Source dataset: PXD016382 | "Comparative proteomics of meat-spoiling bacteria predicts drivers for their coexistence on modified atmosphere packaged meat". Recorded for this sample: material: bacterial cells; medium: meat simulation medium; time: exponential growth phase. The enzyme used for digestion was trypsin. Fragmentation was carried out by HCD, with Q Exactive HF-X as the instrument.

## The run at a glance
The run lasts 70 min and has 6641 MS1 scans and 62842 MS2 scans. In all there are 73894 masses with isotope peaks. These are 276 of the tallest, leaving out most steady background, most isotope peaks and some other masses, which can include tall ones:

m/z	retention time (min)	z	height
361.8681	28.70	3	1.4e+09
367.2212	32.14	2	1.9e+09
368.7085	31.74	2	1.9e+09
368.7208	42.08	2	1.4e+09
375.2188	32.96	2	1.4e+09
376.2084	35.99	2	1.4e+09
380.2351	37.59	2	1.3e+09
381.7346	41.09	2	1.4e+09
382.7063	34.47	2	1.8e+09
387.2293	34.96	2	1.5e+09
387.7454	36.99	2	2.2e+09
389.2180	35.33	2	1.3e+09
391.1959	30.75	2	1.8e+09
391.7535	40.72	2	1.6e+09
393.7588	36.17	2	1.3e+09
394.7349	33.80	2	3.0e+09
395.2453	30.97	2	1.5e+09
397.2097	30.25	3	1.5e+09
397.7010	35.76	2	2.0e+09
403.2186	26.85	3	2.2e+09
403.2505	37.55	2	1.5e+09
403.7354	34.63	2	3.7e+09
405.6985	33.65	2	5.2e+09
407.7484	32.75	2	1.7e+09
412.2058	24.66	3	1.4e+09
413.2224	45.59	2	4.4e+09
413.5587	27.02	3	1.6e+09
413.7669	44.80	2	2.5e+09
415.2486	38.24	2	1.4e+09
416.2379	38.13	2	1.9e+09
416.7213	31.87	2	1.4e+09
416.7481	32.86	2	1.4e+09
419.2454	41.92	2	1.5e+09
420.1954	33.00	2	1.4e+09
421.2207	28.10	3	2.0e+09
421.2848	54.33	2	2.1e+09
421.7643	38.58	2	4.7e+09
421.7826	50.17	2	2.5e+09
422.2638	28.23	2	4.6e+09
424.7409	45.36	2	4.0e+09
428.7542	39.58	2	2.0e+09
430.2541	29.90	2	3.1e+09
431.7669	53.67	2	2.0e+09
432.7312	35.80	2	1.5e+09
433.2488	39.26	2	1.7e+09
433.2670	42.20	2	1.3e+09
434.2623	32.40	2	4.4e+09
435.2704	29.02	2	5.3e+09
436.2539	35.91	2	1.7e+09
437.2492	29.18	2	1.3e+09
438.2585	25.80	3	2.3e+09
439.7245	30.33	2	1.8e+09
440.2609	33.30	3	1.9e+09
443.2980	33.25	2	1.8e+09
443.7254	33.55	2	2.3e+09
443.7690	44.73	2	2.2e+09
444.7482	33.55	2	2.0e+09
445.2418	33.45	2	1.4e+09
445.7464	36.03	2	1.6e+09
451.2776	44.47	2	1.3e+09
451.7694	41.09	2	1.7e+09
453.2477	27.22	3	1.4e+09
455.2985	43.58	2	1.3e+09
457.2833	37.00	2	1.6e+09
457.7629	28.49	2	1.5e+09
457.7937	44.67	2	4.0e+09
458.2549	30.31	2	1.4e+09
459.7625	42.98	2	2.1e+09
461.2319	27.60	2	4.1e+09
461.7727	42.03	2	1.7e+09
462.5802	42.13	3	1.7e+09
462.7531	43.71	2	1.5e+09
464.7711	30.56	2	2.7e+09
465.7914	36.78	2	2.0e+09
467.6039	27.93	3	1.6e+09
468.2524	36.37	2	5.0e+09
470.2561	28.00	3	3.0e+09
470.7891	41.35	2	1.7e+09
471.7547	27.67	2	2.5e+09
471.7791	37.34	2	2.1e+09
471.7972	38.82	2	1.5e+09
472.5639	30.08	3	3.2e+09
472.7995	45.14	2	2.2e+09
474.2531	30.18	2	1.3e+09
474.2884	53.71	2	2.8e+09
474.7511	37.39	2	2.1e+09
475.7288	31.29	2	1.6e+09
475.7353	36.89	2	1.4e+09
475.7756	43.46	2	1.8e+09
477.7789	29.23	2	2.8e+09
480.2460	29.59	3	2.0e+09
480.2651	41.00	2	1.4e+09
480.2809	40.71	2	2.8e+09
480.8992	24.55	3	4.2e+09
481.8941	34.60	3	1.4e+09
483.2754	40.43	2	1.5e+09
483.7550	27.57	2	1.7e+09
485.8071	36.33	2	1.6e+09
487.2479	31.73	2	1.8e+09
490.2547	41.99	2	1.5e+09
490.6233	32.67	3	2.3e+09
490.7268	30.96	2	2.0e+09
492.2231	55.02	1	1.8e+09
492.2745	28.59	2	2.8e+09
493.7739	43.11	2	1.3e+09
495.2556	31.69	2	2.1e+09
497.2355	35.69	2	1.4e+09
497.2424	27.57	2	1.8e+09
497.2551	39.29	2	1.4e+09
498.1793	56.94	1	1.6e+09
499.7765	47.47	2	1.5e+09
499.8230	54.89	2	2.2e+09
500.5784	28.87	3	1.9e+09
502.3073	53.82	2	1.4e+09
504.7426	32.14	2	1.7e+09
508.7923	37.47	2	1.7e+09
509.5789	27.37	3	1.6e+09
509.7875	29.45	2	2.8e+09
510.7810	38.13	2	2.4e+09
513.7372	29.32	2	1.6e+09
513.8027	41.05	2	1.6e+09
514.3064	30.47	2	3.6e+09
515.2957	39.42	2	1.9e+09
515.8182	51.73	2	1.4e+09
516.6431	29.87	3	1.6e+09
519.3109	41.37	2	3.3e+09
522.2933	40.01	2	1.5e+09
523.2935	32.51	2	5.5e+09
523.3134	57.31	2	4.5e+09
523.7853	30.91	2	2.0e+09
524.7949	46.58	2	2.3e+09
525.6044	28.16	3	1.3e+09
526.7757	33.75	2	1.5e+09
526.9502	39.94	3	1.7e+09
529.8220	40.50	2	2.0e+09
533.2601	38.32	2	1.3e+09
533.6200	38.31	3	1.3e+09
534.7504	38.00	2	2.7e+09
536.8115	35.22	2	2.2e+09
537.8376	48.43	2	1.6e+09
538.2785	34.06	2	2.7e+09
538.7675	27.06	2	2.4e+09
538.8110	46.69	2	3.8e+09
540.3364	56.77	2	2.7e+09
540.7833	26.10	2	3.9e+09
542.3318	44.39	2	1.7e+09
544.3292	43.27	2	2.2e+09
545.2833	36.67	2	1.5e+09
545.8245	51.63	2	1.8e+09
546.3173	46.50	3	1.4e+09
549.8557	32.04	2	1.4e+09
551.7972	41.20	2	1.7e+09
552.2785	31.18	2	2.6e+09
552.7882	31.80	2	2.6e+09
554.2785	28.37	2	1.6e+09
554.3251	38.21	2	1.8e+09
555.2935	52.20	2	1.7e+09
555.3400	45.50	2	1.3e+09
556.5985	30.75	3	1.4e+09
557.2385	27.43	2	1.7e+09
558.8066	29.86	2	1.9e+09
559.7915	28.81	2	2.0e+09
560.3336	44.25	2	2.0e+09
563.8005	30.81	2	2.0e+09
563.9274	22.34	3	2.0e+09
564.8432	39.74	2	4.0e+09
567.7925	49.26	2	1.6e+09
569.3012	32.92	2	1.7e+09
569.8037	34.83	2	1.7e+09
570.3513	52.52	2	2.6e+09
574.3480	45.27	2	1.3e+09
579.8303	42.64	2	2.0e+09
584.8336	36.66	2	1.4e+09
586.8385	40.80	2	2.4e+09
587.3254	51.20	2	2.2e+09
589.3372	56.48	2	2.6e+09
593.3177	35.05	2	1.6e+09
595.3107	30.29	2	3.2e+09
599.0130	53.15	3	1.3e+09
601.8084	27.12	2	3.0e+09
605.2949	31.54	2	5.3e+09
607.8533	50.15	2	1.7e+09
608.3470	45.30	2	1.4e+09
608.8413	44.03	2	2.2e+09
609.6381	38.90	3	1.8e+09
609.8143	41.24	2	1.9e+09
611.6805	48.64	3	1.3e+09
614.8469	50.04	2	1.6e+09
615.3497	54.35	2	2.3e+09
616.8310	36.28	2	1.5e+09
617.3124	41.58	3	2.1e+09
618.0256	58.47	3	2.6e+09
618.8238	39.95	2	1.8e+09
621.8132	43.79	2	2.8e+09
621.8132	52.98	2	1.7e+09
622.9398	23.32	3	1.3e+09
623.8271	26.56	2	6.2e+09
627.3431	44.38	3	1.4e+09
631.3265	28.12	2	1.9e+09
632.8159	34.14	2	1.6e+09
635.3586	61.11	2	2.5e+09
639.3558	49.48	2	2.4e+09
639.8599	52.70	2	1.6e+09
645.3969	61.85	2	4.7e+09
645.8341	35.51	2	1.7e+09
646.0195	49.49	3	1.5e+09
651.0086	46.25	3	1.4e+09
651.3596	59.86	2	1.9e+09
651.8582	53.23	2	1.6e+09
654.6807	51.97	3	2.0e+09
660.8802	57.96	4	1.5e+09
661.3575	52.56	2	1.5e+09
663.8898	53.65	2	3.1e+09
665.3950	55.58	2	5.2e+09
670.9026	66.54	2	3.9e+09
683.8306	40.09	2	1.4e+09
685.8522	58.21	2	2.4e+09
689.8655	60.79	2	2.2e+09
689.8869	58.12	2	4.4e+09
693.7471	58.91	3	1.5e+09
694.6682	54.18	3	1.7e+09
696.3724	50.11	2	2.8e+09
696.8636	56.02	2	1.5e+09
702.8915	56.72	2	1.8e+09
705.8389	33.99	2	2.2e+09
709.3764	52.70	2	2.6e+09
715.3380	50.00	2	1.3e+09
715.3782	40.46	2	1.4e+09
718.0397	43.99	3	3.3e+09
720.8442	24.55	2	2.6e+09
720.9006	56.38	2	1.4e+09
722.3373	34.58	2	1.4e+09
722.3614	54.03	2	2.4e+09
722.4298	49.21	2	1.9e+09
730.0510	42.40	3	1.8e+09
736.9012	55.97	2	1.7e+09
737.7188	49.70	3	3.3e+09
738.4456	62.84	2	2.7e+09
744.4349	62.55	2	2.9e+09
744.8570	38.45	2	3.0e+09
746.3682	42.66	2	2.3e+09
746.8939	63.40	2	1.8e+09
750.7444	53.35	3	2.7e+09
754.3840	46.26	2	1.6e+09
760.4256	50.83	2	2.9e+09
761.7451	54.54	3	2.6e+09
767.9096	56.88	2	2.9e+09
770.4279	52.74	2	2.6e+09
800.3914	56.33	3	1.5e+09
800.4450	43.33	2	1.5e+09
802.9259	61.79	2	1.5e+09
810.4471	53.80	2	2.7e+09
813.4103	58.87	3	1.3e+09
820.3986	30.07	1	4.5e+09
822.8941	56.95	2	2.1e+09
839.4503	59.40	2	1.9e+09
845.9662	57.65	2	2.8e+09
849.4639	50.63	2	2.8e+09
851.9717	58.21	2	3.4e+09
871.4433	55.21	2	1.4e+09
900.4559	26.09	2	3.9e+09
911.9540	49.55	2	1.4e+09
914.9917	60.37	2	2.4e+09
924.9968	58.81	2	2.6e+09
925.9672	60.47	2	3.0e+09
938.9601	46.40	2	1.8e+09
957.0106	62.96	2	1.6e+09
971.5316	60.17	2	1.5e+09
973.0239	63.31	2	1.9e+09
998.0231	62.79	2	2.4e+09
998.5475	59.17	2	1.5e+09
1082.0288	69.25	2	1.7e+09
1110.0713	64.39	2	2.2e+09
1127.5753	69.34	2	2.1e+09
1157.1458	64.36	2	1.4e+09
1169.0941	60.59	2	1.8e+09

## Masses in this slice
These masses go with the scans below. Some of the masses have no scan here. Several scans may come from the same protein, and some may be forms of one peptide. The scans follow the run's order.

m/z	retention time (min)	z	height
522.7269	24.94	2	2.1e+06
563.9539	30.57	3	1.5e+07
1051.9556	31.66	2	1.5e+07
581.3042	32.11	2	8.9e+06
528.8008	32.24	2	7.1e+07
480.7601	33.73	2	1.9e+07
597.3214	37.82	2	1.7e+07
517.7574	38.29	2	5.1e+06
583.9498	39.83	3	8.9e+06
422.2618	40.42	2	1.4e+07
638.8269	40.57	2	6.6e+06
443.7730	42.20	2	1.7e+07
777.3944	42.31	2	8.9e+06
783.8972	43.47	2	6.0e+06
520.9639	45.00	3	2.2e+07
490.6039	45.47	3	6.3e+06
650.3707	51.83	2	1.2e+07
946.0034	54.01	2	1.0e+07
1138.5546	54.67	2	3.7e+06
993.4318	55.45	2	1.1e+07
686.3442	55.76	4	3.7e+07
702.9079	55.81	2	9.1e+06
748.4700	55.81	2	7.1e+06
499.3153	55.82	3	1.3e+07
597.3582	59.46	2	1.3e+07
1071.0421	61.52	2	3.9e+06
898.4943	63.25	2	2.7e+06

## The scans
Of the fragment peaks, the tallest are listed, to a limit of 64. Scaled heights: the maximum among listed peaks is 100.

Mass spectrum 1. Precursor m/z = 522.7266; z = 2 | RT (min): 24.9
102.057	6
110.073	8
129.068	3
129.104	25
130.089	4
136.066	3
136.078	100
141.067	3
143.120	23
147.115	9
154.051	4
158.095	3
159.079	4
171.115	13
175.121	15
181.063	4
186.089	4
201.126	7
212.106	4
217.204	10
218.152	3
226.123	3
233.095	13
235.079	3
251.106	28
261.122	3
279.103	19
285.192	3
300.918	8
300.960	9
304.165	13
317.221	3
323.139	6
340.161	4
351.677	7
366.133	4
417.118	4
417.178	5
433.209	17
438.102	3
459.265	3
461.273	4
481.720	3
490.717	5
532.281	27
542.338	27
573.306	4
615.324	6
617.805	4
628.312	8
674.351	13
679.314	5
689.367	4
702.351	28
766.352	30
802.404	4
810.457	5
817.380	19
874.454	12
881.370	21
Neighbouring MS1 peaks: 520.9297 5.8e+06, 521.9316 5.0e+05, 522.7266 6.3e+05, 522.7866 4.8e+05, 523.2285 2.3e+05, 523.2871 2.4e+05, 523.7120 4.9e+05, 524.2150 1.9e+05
Peak identities: [(175.121, "y(1)"), (304.165, "y(2)"), (433.209, "y(3)"), (532.281, "y(4)"), (679.314, "y(5)"), (340.161, "y(5)++"), (766.352, "y(6)"), (881.370, "y(7)"), (279.103, "b(2)"), (366.133, "b(3)"), (158.095, "y(1)-NH3"), (702.351, "y(6)-CH4SO"), (817.380, "y(7)-CH4SO"), (251.106, "a(2)"), (235.079, "int SM(ox)"), (102.057, "imm(E)"), (136.078, "imm(Y)")]
Putative peptide: YDSM(ox)VEER, probability 0.99

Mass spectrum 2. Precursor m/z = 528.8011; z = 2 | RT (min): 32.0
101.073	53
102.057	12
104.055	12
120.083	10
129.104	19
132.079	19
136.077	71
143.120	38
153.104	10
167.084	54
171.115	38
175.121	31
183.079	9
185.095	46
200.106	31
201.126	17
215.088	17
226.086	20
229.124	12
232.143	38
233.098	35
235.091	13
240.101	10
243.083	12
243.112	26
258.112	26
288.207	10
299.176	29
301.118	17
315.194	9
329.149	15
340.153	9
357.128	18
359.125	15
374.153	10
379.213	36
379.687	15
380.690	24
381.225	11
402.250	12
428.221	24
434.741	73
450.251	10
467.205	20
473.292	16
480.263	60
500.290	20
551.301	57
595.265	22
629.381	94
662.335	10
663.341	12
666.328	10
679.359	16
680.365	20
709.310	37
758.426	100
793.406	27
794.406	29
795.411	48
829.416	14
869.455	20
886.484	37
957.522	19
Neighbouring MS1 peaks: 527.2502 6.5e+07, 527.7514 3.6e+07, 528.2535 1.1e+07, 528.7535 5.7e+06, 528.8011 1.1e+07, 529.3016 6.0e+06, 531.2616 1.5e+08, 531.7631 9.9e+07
Peak identities: [(175.121, "y(1)"), (288.207, "y(2)"), (402.250, "y(3)"), (473.292, "y(4)"), (629.381, "y(6)"), (315.194, "y(6)++"), (758.426, "y(7)"), (886.484, "y(8)"), (957.522, "y(9)"), (171.115, "b(2)"), (299.176, "b(3)"), (428.221, "b(4)"), (869.455, "y(8)-NH3"), (434.741, "y(8)-H2O++"), (153.104, "b(2)-H2O"), (143.120, "a(2)"), (243.112, "int GAN"), (329.149, "int AQE"), (101.073, "imm(Q)"), (102.057, "imm(E)")]
Putative peptide: VAQEVGANLR, probability 0.99
Another precursor seems to contribute: EMNQATFGR (2+, m/z 527.25): y(2) 232.143, y(3) 379.213, y(4) 480.263, y(5) 551.301, y(6) 679.359, y(7) 793.406

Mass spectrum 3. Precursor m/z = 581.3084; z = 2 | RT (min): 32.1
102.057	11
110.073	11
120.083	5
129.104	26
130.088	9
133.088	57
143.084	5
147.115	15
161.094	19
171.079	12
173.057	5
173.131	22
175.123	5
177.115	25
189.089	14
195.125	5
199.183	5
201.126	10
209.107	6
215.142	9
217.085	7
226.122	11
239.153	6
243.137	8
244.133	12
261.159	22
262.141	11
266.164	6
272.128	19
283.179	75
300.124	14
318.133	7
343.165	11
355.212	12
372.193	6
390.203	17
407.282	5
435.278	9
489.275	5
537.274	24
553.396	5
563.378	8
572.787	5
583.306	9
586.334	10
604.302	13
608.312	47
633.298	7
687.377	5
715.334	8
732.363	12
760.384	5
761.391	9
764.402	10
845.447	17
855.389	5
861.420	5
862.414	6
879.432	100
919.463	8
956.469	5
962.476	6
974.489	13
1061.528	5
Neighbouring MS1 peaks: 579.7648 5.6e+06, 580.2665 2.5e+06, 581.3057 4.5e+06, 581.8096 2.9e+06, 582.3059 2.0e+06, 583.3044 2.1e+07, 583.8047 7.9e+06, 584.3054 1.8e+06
Peak identities: none
Putative peptide: no confident match

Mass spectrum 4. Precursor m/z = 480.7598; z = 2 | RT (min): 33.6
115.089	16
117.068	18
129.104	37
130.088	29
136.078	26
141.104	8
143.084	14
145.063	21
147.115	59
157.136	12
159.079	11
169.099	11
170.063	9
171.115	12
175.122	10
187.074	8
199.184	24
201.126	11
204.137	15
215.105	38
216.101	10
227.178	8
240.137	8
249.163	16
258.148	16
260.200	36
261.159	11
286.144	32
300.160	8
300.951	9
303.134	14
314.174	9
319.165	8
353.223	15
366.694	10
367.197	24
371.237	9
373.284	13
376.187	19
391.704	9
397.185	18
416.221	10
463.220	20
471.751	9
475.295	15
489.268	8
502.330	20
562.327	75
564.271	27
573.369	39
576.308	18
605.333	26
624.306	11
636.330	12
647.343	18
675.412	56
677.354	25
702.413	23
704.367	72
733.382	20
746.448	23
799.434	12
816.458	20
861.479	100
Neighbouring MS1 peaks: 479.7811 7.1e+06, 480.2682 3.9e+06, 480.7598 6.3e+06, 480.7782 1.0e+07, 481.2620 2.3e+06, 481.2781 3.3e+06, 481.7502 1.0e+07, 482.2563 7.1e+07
Peak identities: [(147.115, "y(1)"), (260.200, "y(2)"), (373.284, "y(3)"), (502.330, "y(4)"), (573.369, "y(5)"), (702.413, "y(6)"), (816.458, "y(7)"), (145.063, "b(2)"), (129.104, "y(1)-H2O"), (130.088, "y(1)-NH3"), (799.434, "y(7)-NH3"), (117.068, "a(2)"), (471.751, "p-H2O++"), (314.174, "int AEI")]
Putative peptide: GSNEAEILK, probability 0.99
Another precursor seems to contribute: VNAISSGAIK (2+, m/z 480.29): y(5) 475.295, y(6) 562.327, y(7) 675.412, y(8) 746.448

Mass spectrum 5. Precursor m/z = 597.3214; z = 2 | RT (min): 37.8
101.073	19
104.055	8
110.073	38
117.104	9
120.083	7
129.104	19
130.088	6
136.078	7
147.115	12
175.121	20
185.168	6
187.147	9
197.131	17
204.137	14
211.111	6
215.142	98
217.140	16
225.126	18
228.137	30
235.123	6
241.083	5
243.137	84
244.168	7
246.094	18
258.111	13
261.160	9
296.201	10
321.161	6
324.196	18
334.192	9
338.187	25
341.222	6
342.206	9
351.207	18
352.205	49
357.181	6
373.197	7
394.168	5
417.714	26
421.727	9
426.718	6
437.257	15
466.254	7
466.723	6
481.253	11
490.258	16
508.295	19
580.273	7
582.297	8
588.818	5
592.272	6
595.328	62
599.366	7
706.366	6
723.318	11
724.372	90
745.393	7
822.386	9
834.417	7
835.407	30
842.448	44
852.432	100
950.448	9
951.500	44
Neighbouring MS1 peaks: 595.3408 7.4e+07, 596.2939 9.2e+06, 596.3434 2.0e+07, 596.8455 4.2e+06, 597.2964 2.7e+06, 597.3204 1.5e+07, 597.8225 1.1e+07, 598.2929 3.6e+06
Peak identities: [(175.121, "y(1)"), (338.187, "y(2)"), (437.257, "y(3)"), (508.295, "y(4)"), (595.328, "y(5)"), (724.372, "y(6)"), (852.432, "y(7)"), (426.718, "y(7)++"), (951.500, "y(8)"), (243.137, "b(2)"), (342.206, "b(3)"), (321.161, "y(2)-NH3"), (706.366, "y(6)-H2O"), (834.417, "y(7)-H2O"), (835.407, "y(7)-NH3"), (417.714, "y(7)-H2O++"), (225.126, "b(2)-H2O"), (324.196, "b(3)-H2O"), (215.142, "a(2)"), (228.137, "int VQ"), (258.111, "int QE"), (341.222, "int LVQ"), (357.181, "int VQE"), (101.073, "imm(Q)"), (136.078, "imm(Y)")]
Putative peptide: ELVQESAVYR, probability 0.99

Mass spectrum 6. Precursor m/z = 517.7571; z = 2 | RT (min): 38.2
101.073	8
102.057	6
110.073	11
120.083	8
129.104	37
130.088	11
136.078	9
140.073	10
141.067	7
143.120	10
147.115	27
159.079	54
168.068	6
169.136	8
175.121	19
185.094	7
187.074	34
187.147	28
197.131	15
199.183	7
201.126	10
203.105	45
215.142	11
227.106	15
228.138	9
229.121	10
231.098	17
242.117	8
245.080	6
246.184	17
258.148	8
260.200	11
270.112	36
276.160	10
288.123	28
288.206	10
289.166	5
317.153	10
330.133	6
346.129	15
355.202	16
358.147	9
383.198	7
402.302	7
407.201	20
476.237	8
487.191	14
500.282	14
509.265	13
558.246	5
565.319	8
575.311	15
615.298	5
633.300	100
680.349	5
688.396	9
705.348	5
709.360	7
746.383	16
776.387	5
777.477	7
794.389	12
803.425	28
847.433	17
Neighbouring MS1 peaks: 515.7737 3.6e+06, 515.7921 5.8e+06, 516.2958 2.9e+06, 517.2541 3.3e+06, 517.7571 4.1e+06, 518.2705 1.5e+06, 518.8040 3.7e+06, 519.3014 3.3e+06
Peak identities: [(147.115, "y(1)"), (276.160, "y(2)"), (407.201, "y(3)"), (633.300, "y(5)"), (317.153, "y(5)++"), (746.383, "y(6)"), (847.433, "y(7)"), (187.074, "b(2)"), (288.123, "b(3)"), (129.104, "y(1)-H2O"), (130.088, "y(1)-NH3"), (258.148, "y(2)-H2O"), (270.112, "b(3)-H2O"), (383.198, "b(4)-H2O"), (159.079, "a(2)"), (358.147, "int PEM"), (487.191, "int PEME"), (102.057, "imm(E)")]
Putative peptide: DATLPEMEK isolated at M+1, probability 0.99

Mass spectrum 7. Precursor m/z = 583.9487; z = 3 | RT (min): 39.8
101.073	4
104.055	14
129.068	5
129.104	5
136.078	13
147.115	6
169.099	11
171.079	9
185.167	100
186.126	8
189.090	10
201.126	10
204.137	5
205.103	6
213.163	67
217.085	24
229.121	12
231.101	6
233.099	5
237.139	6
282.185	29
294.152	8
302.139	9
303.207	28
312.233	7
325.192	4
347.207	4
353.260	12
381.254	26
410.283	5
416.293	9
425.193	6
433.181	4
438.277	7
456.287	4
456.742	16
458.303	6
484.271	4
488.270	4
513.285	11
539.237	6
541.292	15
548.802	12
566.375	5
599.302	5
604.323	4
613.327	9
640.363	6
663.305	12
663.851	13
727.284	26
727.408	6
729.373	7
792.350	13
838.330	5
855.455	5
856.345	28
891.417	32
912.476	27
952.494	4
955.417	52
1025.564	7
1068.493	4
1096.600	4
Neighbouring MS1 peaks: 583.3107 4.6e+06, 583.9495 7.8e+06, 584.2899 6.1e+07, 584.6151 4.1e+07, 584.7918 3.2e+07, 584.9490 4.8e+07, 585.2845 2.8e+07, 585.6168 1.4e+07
Peak identities: [(147.115, "y(1)"), (458.303, "y(4)"), (237.139, "b(2)"), (599.302, "b(5)"), (136.078, "imm(Y)")]
Putative peptide: HVSFQYDGDDQPTLK, probability 0.90

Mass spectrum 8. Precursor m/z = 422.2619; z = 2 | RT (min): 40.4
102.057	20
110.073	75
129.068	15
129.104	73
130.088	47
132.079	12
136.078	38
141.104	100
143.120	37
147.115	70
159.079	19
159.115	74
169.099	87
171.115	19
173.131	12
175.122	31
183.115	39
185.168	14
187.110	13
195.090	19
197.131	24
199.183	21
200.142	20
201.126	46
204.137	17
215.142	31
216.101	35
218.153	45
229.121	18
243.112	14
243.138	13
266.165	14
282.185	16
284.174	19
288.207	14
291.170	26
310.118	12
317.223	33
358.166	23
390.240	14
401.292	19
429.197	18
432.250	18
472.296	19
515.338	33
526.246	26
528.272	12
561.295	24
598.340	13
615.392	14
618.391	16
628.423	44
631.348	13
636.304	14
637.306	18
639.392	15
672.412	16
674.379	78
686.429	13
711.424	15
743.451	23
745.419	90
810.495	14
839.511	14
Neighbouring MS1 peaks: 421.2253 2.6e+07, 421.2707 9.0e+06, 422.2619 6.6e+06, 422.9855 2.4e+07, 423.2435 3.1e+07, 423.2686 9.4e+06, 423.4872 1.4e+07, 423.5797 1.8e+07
Peak identities: [(175.122, "y(1)"), (288.207, "y(2)"), (401.292, "y(3)"), (515.338, "y(4)"), (628.423, "y(5)"), (216.101, "b(2)")]
Putative peptide: TNLNIIR, probability 0.90

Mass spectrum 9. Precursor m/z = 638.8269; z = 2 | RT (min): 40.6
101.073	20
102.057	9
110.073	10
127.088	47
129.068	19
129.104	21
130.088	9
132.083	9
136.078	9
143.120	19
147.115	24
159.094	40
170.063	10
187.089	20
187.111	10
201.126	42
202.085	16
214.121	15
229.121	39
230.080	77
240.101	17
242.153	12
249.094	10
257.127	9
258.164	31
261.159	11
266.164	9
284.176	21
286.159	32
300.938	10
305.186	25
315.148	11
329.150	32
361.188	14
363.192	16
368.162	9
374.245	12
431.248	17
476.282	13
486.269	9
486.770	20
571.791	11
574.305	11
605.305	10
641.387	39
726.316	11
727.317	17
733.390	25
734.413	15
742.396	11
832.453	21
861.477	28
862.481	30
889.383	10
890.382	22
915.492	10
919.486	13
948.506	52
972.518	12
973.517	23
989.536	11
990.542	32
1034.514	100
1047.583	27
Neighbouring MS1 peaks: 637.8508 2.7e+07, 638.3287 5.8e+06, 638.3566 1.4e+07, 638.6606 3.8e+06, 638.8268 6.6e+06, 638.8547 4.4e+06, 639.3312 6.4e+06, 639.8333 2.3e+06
Peak identities: [(147.115, "y(1)"), (284.176, "y(2)"), (431.248, "y(3)"), (641.387, "y(5)"), (861.477, "y(7)"), (948.506, "y(8)"), (1047.583, "y(9)"), (230.080, "b(2)"), (329.150, "b(3)"), (129.104, "y(1)-H2O"), (130.088, "y(1)-NH3"), (266.164, "y(2)-H2O"), (202.085, "a(2)"), (110.073, "imm(H)"), (136.078, "imm(Y)"), (862.481, "y(7) isotope")]
Putative peptide: NDVSGYPIFHK, probability 0.99

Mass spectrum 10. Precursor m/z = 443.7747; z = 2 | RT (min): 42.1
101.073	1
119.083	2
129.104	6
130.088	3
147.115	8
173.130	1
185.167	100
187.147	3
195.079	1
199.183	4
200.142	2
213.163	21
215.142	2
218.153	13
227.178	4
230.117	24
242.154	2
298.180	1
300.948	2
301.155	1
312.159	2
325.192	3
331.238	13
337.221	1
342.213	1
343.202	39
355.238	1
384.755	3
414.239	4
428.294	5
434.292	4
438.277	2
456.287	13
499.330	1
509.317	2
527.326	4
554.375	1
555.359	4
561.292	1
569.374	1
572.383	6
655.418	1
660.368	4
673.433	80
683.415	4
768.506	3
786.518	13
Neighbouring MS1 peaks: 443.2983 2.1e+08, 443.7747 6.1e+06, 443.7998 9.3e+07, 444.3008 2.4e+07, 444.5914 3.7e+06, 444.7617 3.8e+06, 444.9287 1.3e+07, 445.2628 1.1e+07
Peak identities: none
Putative peptide: unassigned

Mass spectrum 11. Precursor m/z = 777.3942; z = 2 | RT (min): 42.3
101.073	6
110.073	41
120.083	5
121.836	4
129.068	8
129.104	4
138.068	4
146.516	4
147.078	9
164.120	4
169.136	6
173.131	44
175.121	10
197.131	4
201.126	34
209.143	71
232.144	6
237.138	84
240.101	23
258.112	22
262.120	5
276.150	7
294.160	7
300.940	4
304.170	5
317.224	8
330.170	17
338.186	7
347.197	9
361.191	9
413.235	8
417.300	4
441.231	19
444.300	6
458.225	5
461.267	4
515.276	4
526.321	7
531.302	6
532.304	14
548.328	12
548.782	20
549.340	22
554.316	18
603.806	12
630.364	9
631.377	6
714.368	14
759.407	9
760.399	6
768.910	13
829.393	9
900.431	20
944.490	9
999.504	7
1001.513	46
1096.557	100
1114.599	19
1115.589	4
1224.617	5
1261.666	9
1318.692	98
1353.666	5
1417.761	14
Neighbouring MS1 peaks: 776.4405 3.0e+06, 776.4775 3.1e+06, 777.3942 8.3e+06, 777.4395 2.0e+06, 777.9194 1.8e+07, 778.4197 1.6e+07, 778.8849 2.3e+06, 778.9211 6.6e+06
Peak identities: [(175.121, "y(1)"), (338.186, "y(2)"), (714.368, "y(5)"), (829.393, "y(6)"), (900.431, "y(7)"), (999.504, "y(8)"), (1096.557, "y(9)"), (548.782, "y(9)++"), (1224.617, "y(10)"), (1353.666, "y(11)"), (201.126, "b(2)"), (330.170, "b(3)"), (603.806, "y(10)-H2O++"), (173.131, "a(2)"), (101.073, "imm(Q)")]
Putative peptide: SIEQPVADNYVYR, probability 0.99
Another precursor seems to contribute: HVGFIGGQEGEVIGR (2+, m/z 777.92): y(2) 232.144, b(2) 237.138, b(3) 294.160, b(4) 441.231, y(4) 444.300, b(5) 554.316, y(6) 630.364, y(7) 759.407, y(9) 944.490, y(10) 1001.513, y(11) 1114.599, y(12) 1261.666, y(13) 1318.692, y(14) 1417.761

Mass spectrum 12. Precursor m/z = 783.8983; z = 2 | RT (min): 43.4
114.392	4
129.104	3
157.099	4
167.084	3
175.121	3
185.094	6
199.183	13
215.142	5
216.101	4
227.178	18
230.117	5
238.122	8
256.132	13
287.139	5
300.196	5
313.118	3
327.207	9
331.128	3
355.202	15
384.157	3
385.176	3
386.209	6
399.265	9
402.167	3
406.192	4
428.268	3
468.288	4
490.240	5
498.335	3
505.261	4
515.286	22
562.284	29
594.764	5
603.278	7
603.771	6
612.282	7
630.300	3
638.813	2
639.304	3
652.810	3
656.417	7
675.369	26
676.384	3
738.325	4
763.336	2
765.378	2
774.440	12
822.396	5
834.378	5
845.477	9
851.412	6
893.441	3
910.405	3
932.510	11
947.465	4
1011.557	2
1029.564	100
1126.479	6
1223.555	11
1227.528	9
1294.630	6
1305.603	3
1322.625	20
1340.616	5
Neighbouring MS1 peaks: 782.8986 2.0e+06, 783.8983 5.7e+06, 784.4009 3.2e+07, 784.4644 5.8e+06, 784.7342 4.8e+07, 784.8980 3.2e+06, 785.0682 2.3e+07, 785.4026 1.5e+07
Peak identities: [(910.405, "y(8)"), (1126.479, "y(10)"), (1227.528, "y(11)"), (1340.616, "y(12)"), (227.178, "b(2)"), (129.104, "y(1)-H2O"), (199.183, "a(2)")]
Putative peptide: ILITSEDNFGNESK, probability 0.90
Another precursor seems to contribute: EITNYIASGEPMDK (2+, m/z 784.38): y(4) 490.240, y(7) 763.336, y(8) 834.378, y(9) 947.465

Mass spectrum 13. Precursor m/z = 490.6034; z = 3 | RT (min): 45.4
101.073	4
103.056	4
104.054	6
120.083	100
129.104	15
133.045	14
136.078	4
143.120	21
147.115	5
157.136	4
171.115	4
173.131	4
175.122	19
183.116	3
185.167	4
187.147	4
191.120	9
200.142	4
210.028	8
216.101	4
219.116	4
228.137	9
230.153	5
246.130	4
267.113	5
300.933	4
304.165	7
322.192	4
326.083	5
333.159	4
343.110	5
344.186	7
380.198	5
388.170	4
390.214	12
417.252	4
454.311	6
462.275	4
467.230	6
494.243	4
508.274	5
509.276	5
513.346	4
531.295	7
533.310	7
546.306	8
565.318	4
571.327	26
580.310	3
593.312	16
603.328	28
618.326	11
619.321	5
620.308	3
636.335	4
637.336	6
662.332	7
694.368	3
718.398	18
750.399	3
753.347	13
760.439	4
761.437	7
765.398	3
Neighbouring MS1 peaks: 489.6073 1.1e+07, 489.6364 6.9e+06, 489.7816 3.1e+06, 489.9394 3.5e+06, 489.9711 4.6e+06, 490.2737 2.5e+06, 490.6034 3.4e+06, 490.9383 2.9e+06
Peak identities: [(175.122, "y(1)"), (304.165, "y(2)"), (417.252, "y(3)"), (531.295, "y(4)"), (618.326, "y(5)"), (765.398, "y(6)"), (101.073, "imm(Q)"), (120.083, "imm(F)")]
Putative peptide: KIQTFSFSNIER, probability 0.95
Another precursor seems to contribute: RVVTDFFGGVSQR (3+, m/z 489.94): y(3) 390.214, y(5) 546.306, b(5) 571.327, y(6) 603.328, b(6) 718.398, y(7) 750.399

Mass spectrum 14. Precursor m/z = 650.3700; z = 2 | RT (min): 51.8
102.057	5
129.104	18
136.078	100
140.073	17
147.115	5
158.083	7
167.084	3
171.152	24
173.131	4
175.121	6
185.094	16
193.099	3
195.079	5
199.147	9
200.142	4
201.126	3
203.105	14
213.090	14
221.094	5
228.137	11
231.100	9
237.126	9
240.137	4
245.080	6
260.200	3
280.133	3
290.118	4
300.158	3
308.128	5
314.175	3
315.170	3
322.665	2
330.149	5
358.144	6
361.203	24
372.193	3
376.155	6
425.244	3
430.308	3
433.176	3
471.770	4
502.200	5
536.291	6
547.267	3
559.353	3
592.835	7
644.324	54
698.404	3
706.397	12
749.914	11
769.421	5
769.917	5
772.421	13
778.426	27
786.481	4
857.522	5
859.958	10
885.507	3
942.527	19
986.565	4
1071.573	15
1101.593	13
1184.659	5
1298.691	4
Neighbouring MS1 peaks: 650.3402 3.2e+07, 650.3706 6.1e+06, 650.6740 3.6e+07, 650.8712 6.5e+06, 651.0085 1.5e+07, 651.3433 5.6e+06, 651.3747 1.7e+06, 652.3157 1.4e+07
Peak identities: [(147.115, "y(1)"), (260.200, "y(2)"), (430.308, "y(4)"), (559.353, "y(5)"), (786.481, "y(7)"), (857.522, "y(8)"), (986.565, "y(9)"), (1101.593, "y(10)"), (199.147, "b(2)"), (314.175, "b(3)"), (129.104, "y(1)-H2O"), (171.152, "a(2)"), (102.057, "imm(E)")]
Putative peptide: VVDEANLEGLIK, probability 0.90

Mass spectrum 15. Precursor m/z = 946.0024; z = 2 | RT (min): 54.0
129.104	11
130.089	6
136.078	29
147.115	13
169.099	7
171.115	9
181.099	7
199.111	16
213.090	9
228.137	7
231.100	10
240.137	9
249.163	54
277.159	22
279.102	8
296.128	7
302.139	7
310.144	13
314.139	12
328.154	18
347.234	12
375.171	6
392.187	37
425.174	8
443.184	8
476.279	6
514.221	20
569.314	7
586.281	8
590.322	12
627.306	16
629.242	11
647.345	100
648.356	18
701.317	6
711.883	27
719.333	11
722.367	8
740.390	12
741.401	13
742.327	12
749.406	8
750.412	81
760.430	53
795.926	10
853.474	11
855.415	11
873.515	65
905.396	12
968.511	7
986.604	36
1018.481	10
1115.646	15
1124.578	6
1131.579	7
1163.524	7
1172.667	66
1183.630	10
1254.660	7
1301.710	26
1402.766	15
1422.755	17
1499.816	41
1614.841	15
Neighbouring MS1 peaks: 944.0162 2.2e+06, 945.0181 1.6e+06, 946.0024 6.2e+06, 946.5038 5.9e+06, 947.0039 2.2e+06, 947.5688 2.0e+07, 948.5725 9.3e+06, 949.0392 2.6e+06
Peak identities: [(147.115, "y(1)"), (347.234, "y(3)"), (476.279, "y(4)"), (590.322, "y(5)"), (647.345, "y(6)"), (760.430, "y(7)"), (873.515, "y(8)"), (986.604, "y(9)"), (1115.646, "y(10)"), (1172.667, "y(11)"), (1301.710, "y(12)"), (1402.766, "y(13)"), (1499.816, "y(14)"), (750.412, "y(14)++"), (1614.841, "y(15)"), (277.159, "b(2)"), (392.187, "b(3)"), (719.333, "b(6)"), (905.396, "b(8)"), (1018.481, "b(9)"), (1131.579, "b(10)"), (129.104, "y(1)-H2O"), (130.089, "y(1)-NH3"), (741.401, "y(14)-H2O++"), (701.317, "b(6)-H2O"), (249.163, "a(2)"), (171.115, "int IG"), (181.099, "int PT-H2O"), (199.111, "int PT"), (213.090, "int DP"), (231.100, "int TE"), (279.102, "int YD"), (296.128, "int DPT-H2O"), (310.144, "int PTE-H2O"), (314.139, "int DPT"), (328.154, "int PTE"), (443.184, "int DPTE"), (514.221, "int PTEGE"), (627.306, "int PTEGEI"), (136.078, "imm(Y)")]
Putative peptide: LYDPTEGEILIGNESLK, probability 0.99

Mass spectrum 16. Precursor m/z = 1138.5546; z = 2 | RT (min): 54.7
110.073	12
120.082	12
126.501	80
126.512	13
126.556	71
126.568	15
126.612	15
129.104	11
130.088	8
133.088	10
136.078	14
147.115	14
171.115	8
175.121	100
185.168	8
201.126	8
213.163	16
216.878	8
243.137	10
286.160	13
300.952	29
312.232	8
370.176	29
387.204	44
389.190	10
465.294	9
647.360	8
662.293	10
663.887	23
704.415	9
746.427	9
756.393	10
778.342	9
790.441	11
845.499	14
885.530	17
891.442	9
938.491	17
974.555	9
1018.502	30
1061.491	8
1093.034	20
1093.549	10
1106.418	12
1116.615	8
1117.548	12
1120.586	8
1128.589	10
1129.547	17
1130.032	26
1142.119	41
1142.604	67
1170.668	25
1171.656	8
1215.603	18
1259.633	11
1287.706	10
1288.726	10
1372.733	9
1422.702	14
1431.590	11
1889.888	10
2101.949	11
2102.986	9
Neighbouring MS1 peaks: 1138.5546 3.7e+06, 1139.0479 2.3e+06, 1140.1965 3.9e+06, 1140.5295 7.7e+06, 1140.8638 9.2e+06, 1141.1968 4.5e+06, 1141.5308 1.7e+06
Peak identities: [(175.121, "y(1)"), (387.204, "y(3)"), (647.360, "y(5)"), (746.427, "y(6)"), (845.499, "y(7)"), (1170.668, "y(10)"), (663.887, "y(11)++"), (938.491, "y(15)++"), (1018.502, "y(16)++"), (1106.418, "b(8)"), (1431.590, "b(11)"), (1889.888, "b(15)"), (2101.949, "b(17)"), (370.176, "y(3)-NH3"), (1129.547, "p-H2O++"), (1130.032, "p-NH3++"), (120.082, "imm(F)"), (136.078, "imm(Y)")]
Putative peptide: (pyro)-QEC(cam)PYC(cam)ERPVEVVFIPDR, probability 0.90

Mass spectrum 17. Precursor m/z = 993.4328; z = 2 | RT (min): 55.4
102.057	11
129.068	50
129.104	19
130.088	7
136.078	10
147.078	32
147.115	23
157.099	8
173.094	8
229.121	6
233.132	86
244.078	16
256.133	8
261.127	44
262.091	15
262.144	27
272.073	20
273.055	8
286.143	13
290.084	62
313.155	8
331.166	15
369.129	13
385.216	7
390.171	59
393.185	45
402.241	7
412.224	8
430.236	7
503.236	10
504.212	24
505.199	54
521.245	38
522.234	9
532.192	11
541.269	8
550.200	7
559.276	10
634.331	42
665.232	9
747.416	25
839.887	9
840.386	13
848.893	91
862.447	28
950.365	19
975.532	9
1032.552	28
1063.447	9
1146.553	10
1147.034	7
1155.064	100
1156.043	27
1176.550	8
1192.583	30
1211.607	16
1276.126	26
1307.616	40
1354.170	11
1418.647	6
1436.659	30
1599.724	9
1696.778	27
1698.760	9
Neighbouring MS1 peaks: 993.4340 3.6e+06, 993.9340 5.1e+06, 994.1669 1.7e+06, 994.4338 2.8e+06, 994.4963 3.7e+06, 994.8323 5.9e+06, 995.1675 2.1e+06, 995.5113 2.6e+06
Peak identities: [(147.115, "y(1)"), (262.144, "y(2)"), (393.185, "y(3)"), (521.245, "y(4)"), (634.331, "y(5)"), (747.416, "y(6)"), (862.447, "y(7)"), (975.532, "y(8)"), (1032.552, "y(9)"), (1192.583, "y(10)"), (1307.616, "y(11)"), (1436.659, "y(12)"), (1599.724, "y(13)"), (1696.778, "y(14)"), (848.893, "y(14)++"), (290.084, "b(2)"), (550.200, "b(4)"), (129.104, "y(1)-H2O"), (130.088, "y(1)-NH3"), (503.236, "y(4)-H2O"), (1418.647, "y(12)-H2O"), (839.887, "y(14)-H2O++"), (840.386, "y(14)-NH3++"), (272.073, "b(2)-H2O"), (369.129, "b(3)-H2O"), (532.192, "b(4)-H2O"), (102.057, "a(1)"), (262.091, "a(2)"), (229.121, "int LD"), (233.132, "int PY-CO"), (261.127, "int PY"), (286.143, "int GLD"), (390.171, "int PYE"), (505.199, "int PYED"), (665.232, "int PYEDC(cam)"), (136.078, "imm(Y)")]
Putative peptide: EC(cam)PYEDC(cam)GLDILQMDK, probability 0.99

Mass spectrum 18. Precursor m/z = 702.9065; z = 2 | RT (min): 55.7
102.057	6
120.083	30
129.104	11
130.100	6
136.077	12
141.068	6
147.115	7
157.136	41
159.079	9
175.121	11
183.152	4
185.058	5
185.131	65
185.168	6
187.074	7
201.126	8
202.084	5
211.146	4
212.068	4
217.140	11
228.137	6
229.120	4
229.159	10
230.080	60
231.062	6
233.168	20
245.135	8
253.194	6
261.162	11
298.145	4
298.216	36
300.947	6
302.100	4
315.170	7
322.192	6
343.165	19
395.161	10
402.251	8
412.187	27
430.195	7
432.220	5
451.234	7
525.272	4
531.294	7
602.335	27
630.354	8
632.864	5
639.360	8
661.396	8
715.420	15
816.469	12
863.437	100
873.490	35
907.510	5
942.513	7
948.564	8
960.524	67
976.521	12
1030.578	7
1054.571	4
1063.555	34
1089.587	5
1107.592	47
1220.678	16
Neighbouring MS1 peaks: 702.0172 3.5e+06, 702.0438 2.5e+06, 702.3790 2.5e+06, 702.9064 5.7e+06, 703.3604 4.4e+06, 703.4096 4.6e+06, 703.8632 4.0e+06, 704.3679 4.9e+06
Peak identities: [(175.121, "y(1)"), (402.251, "y(3)"), (531.294, "y(4)"), (602.335, "y(5)"), (715.420, "y(6)"), (816.469, "y(7)"), (873.490, "y(8)"), (960.524, "y(9)"), (1107.592, "y(10)"), (1220.678, "y(11)"), (185.131, "b(2)"), (298.216, "b(3)"), (942.513, "y(9)-H2O"), (1089.587, "y(10)-H2O"), (157.136, "a(2)"), (141.068, "int GT-H2O"), (159.079, "int GT"), (228.137, "int NL"), (233.168, "int LF-CO"), (261.162, "int LF"), (102.057, "imm(E)"), (120.083, "imm(F)")]
Putative peptide: AILFSGTIAENLR, probability 0.99
Another precursor seems to contribute: DNISLPSIDEFR (2+, m/z 703.36): b(2) 230.080, y(2) 322.192, b(3) 343.165, y(3) 451.234, y(7) 863.437, y(8) 976.521, y(9) 1063.555

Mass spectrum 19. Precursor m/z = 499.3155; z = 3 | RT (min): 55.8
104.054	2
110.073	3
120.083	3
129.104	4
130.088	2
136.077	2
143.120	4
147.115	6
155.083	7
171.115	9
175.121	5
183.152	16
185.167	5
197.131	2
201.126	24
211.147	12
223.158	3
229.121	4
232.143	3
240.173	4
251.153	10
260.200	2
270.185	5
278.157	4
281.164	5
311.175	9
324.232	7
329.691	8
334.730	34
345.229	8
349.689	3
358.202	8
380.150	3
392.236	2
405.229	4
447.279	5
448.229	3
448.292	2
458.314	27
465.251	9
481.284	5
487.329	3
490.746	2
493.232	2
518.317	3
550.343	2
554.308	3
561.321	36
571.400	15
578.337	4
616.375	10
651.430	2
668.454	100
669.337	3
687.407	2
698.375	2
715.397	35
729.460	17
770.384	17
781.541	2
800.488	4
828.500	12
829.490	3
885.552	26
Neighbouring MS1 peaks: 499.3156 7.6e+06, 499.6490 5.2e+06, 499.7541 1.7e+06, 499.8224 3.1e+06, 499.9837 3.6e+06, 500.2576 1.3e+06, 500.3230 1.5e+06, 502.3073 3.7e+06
Peak identities: [(175.121, "y(1)"), (232.143, "y(2)"), (345.229, "y(3)"), (458.314, "y(4)"), (571.400, "y(5)"), (668.454, "y(6)"), (334.730, "y(6)++"), (781.541, "y(7)"), (251.153, "b(2)"), (447.279, "b(4)"), (561.321, "b(5)"), (281.164, "b(5)++"), (329.691, "b(6)++"), (715.397, "b(7)"), (358.202, "b(7)++"), (651.430, "y(6)-NH3"), (698.375, "b(7)-NH3"), (349.689, "b(7)-NH3++"), (223.158, "a(2)"), (687.407, "a(7)"), (155.083, "int PG"), (183.152, "int LP-CO"), (197.131, "int PV"), (211.147, "int LP"), (311.175, "int PVN"), (324.232, "int IPL"), (465.251, "int PVNPG"), (578.337, "int PVNPGI"), (110.073, "imm(H)")]
Putative peptide: HLPVNPGIPLLIGR, probability 0.99
Another precursor seems to contribute: IGVIENLLK (2+, m/z 499.82): y(1) 147.115, b(2) 171.115, y(2) 260.200, b(3) 270.185, y(4) 487.329, y(5) 616.375, y(6) 729.460, y(8) 885.552

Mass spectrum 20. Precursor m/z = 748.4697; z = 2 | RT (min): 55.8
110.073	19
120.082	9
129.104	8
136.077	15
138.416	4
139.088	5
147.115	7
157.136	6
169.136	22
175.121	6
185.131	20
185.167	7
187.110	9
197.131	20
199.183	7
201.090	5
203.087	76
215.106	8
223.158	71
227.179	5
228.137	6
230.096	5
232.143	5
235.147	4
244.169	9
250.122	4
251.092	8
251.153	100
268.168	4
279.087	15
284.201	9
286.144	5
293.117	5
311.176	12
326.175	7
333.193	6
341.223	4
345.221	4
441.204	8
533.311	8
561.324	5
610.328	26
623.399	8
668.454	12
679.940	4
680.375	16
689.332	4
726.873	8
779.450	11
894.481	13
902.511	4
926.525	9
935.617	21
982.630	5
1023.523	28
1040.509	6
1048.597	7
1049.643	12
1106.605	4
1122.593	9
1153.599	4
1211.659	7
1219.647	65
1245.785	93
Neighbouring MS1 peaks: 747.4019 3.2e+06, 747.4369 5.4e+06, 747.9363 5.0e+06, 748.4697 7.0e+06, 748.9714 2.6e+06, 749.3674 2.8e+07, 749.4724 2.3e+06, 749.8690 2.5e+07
Same neutral mass as scan 19, at another charge and at about the same time. Shared peaks include that scan's b(2), b(5), y(1), y(2) and y(6).
Peak identities: [(175.121, "y(1)"), (232.143, "y(2)"), (668.454, "y(6)"), (935.617, "y(9)"), (1245.785, "y(12)"), (623.399, "y(12)++"), (679.940, "y(13)++"), (251.153, "b(2)"), (561.324, "b(5)"), (223.158, "a(2)"), (268.168, "int PGI"), (284.201, "int LIG"), (311.176, "int PVN"), (110.073, "imm(H)")]
Putative peptide: HLPVNPGIPLLIGR, probability 0.99

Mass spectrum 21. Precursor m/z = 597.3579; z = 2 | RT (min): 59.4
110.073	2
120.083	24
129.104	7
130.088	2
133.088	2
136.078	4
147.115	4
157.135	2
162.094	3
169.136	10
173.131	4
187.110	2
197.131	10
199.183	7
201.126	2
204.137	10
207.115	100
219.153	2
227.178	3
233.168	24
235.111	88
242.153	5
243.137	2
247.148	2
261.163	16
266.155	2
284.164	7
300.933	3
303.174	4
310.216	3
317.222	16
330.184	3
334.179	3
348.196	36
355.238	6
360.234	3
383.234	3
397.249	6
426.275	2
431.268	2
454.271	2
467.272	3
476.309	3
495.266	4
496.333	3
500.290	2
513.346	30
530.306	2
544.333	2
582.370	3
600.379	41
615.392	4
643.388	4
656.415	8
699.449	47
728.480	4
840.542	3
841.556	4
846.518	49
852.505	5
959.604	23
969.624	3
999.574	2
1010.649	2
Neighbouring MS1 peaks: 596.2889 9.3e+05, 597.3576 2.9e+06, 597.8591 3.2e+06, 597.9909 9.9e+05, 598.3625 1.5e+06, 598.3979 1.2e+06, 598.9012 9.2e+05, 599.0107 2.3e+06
Peak identities: [(147.115, "y(1)"), (204.137, "y(2)"), (317.222, "y(3)"), (513.346, "y(5)"), (600.379, "y(6)"), (699.449, "y(7)"), (846.518, "y(8)"), (959.604, "y(9)"), (235.111, "b(2)"), (348.196, "b(3)"), (495.266, "b(4)"), (129.104, "y(1)-H2O"), (130.088, "y(1)-NH3"), (187.110, "y(2)-NH3"), (582.370, "y(6)-H2O"), (330.184, "b(3)-H2O"), (207.115, "a(2)"), (467.272, "a(4)"), (169.136, "int PV-CO"), (197.131, "int PV"), (219.153, "int FV-CO"), (233.168, "int FL-CO"), (247.148, "int FV"), (261.163, "int FL"), (266.155, "int VSP-H2O"), (284.164, "int VSP"), (310.216, "int PVL"), (334.179, "int FVS"), (360.234, "int LFV"), (383.234, "int VSPV"), (397.249, "int SPVL"), (120.083, "imm(F)")]
Putative peptide: SFLFVSPVLGK, probability 0.99

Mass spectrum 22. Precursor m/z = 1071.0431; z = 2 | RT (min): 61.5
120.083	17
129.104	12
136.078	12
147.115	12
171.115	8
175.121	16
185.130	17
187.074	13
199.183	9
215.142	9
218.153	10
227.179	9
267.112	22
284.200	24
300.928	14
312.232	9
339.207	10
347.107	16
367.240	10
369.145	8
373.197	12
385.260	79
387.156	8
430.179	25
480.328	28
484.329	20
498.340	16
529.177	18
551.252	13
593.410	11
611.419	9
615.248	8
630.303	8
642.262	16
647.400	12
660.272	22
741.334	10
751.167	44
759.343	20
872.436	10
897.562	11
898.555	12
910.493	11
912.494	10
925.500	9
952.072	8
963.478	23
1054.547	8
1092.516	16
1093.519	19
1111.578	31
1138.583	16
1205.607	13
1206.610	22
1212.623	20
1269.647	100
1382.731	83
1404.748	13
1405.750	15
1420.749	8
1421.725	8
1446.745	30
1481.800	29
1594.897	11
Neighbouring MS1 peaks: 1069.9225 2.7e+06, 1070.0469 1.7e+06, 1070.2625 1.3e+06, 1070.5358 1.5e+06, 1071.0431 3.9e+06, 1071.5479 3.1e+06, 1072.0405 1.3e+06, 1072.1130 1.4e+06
Peak identities: [(175.121, "y(1)"), (385.260, "y(3)"), (484.329, "y(4)"), (647.400, "y(5)"), (925.500, "y(7)"), (1054.547, "y(8)"), (1111.578, "y(9)"), (1212.623, "y(10)"), (1269.647, "y(11)"), (1382.731, "y(12)"), (1481.800, "y(13)"), (1594.897, "y(14)"), (387.156, "b(4)"), (660.272, "b(6)"), (759.343, "b(7)"), (872.436, "b(8)"), (369.145, "b(4)-H2O"), (529.177, "b(5)-H2O"), (642.262, "b(6)-H2O"), (741.334, "b(7)-H2O"), (171.115, "int LG"), (187.074, "int GE"), (347.107, "int GEC(cam)"), (373.197, "int C(cam)LV"), (120.083, "imm(F)"), (136.078, "imm(Y)")]
Putative peptide: EAGEC(cam)LVLGTGEFMYVPLR, probability 0.99

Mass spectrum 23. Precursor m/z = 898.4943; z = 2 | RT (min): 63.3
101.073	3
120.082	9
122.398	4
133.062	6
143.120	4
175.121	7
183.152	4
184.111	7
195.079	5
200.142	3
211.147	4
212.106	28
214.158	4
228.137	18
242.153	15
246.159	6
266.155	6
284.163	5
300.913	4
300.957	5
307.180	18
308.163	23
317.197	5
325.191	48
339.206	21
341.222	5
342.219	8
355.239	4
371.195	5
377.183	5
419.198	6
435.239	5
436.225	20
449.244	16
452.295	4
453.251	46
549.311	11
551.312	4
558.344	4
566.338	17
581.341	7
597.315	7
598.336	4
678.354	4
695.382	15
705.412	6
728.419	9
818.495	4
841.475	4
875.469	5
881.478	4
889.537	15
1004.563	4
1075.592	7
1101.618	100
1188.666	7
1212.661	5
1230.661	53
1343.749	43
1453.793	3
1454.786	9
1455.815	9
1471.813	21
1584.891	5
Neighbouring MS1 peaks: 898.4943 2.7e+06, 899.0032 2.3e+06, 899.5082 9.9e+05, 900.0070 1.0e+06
Peak identities: [(175.121, "y(1)"), (246.159, "y(2)"), (317.197, "y(3)"), (558.344, "y(5)"), (705.412, "y(6)"), (818.495, "y(7)"), (889.537, "y(8)"), (1004.563, "y(9)"), (1101.618, "y(10)"), (551.312, "y(10)++"), (1230.661, "y(11)"), (1343.749, "y(12)"), (1471.813, "y(13)"), (1584.891, "y(14)"), (841.475, "y(15)++"), (212.106, "b(2)"), (325.191, "b(3)"), (453.251, "b(4)"), (566.338, "b(5)"), (695.382, "b(6)"), (1212.661, "y(11)-H2O"), (1453.793, "y(13)-H2O"), (1454.786, "y(13)-NH3"), (195.079, "b(2)-NH3"), (307.180, "b(3)-H2O"), (308.163, "b(3)-NH3"), (435.239, "b(4)-H2O"), (436.225, "b(4)-NH3"), (549.311, "b(5)-NH3"), (678.354, "b(6)-NH3"), (184.111, "a(2)"), (183.152, "int PL-CO"), (211.147, "int PL"), (214.158, "int LQ-CO"), (242.153, "int LQ"), (339.206, "int PLQ"), (355.239, "int LQI"), (371.195, "int QIE"), (452.295, "int PLQI"), (101.073, "imm(Q)"), (120.082, "imm(F)")]
Putative peptide: NPLQIEPDALFQLAAR, probability 0.90
Another precursor seems to contribute: LNLPGILSITEASQIAR (2+, m/z 898.53): b(2) 228.137, b(3) 341.222, y(8) 875.469, y(10) 1075.592, y(11) 1188.666

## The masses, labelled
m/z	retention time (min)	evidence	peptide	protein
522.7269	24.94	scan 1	YDSM(ox)VEER	ABC transporter ATP-binding protein (A0AAW9JUZ0)
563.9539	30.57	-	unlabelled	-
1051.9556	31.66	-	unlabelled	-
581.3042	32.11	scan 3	unlabelled	-
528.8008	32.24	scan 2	VAQEVGANLR	ABC transporter ATP-binding protein (A0AAW9JUZ0)
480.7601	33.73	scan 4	GSNEAEILK	Uncharacterized protein (A0AAW9JZK4)
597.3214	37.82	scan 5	ELVQESAVYR	ABC transporter ATP-binding protein (A0AAW9JUZ0)
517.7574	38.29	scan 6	DATLPEMEK isolated at M+1	ABC transporter ATP-binding protein (A0AAW9JUZ0)
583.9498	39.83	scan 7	HVSFQYDGDDQPTLK	ABC transporter ATP-binding protein (A0AAW9JUZ0)
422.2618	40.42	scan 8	TNLNIIR	Phosphoribosyltransferase family protein (A0AAW9JVH8)
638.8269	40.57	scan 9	NDVSGYPIFHK	Phosphoribosyltransferase family protein (A0AAW9JVH8)
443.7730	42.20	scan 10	unlabelled	-
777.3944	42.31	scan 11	SIEQPVADNYVYR	Phosphoribosyltransferase family protein (A0AAW9JVH8)
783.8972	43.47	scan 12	ILITSEDNFGNESK	Phosphoribosyltransferase family protein (A0AAW9JVH8)
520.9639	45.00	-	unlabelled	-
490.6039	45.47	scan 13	KIQTFSFSNIER	ABC transporter ATP-binding protein (A0AAW9JUZ0)
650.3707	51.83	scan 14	VVDEANLEGLIK	Phosphoribosyltransferase family protein (A0AAW9JVH8)
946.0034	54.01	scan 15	LYDPTEGEILIGNESLK	ABC transporter ATP-binding protein (A0AAW9JUZ0)
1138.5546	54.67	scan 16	(pyro)-QEC(cam)PYC(cam)ERPVEVVFIPDR	Uncharacterized protein (A0AAW9JZK4)
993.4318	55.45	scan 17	EC(cam)PYEDC(cam)GLDILQMDK	Uncharacterized protein (A0AAW9JZK4)
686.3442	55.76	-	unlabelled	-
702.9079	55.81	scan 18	AILFSGTIAENLR	ABC transporter ATP-binding protein (A0AAW9JUZ0)
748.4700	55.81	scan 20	HLPVNPGIPLLIGR	Phosphoribosyltransferase family protein (A0AAW9JVH8)
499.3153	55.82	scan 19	HLPVNPGIPLLIGR	Phosphoribosyltransferase family protein (A0AAW9JVH8)
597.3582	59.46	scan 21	SFLFVSPVLGK	Phosphoribosyltransferase family protein (A0AAW9JVH8)
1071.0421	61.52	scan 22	EAGEC(cam)LVLGTGEFMYVPLR	Phosphoribosyltransferase family protein (A0AAW9JVH8)
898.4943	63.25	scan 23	NPLQIEPDALFQLAAR	Phosphoribosyltransferase family protein (A0AAW9JVH8)

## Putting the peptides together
- Scans 1, 2, 5, 6, 7, 13, 15 and 18: 8 peptides of ABC transporter ATP-binding protein (RAK27_02130, A0AAW9JUZ0). These scans cover residues 79-88, 94-105, 334-348, 380-396, 414-426, 431-439, 457-464 and 551-560 of its 573 residues.
- Scans 4, 16 and 17: 3 peptides of Uncharacterized protein (RAK27_09590, A0AAW9JZK4). These scans cover residues 10-27 and 36-60 of its 62 residues.
- Scans 8, 9, 11, 12, 14, 19, 20, 21, 22 and 23: 9 peptides of Phosphoribosyltransferase family protein (RAK27_13170, A0AAW9JVH8). These scans cover residues 22-37, 43-67, 195-201, 290-303, 338-356, 379-389, 394-406 and 422-433 of its 461 residues.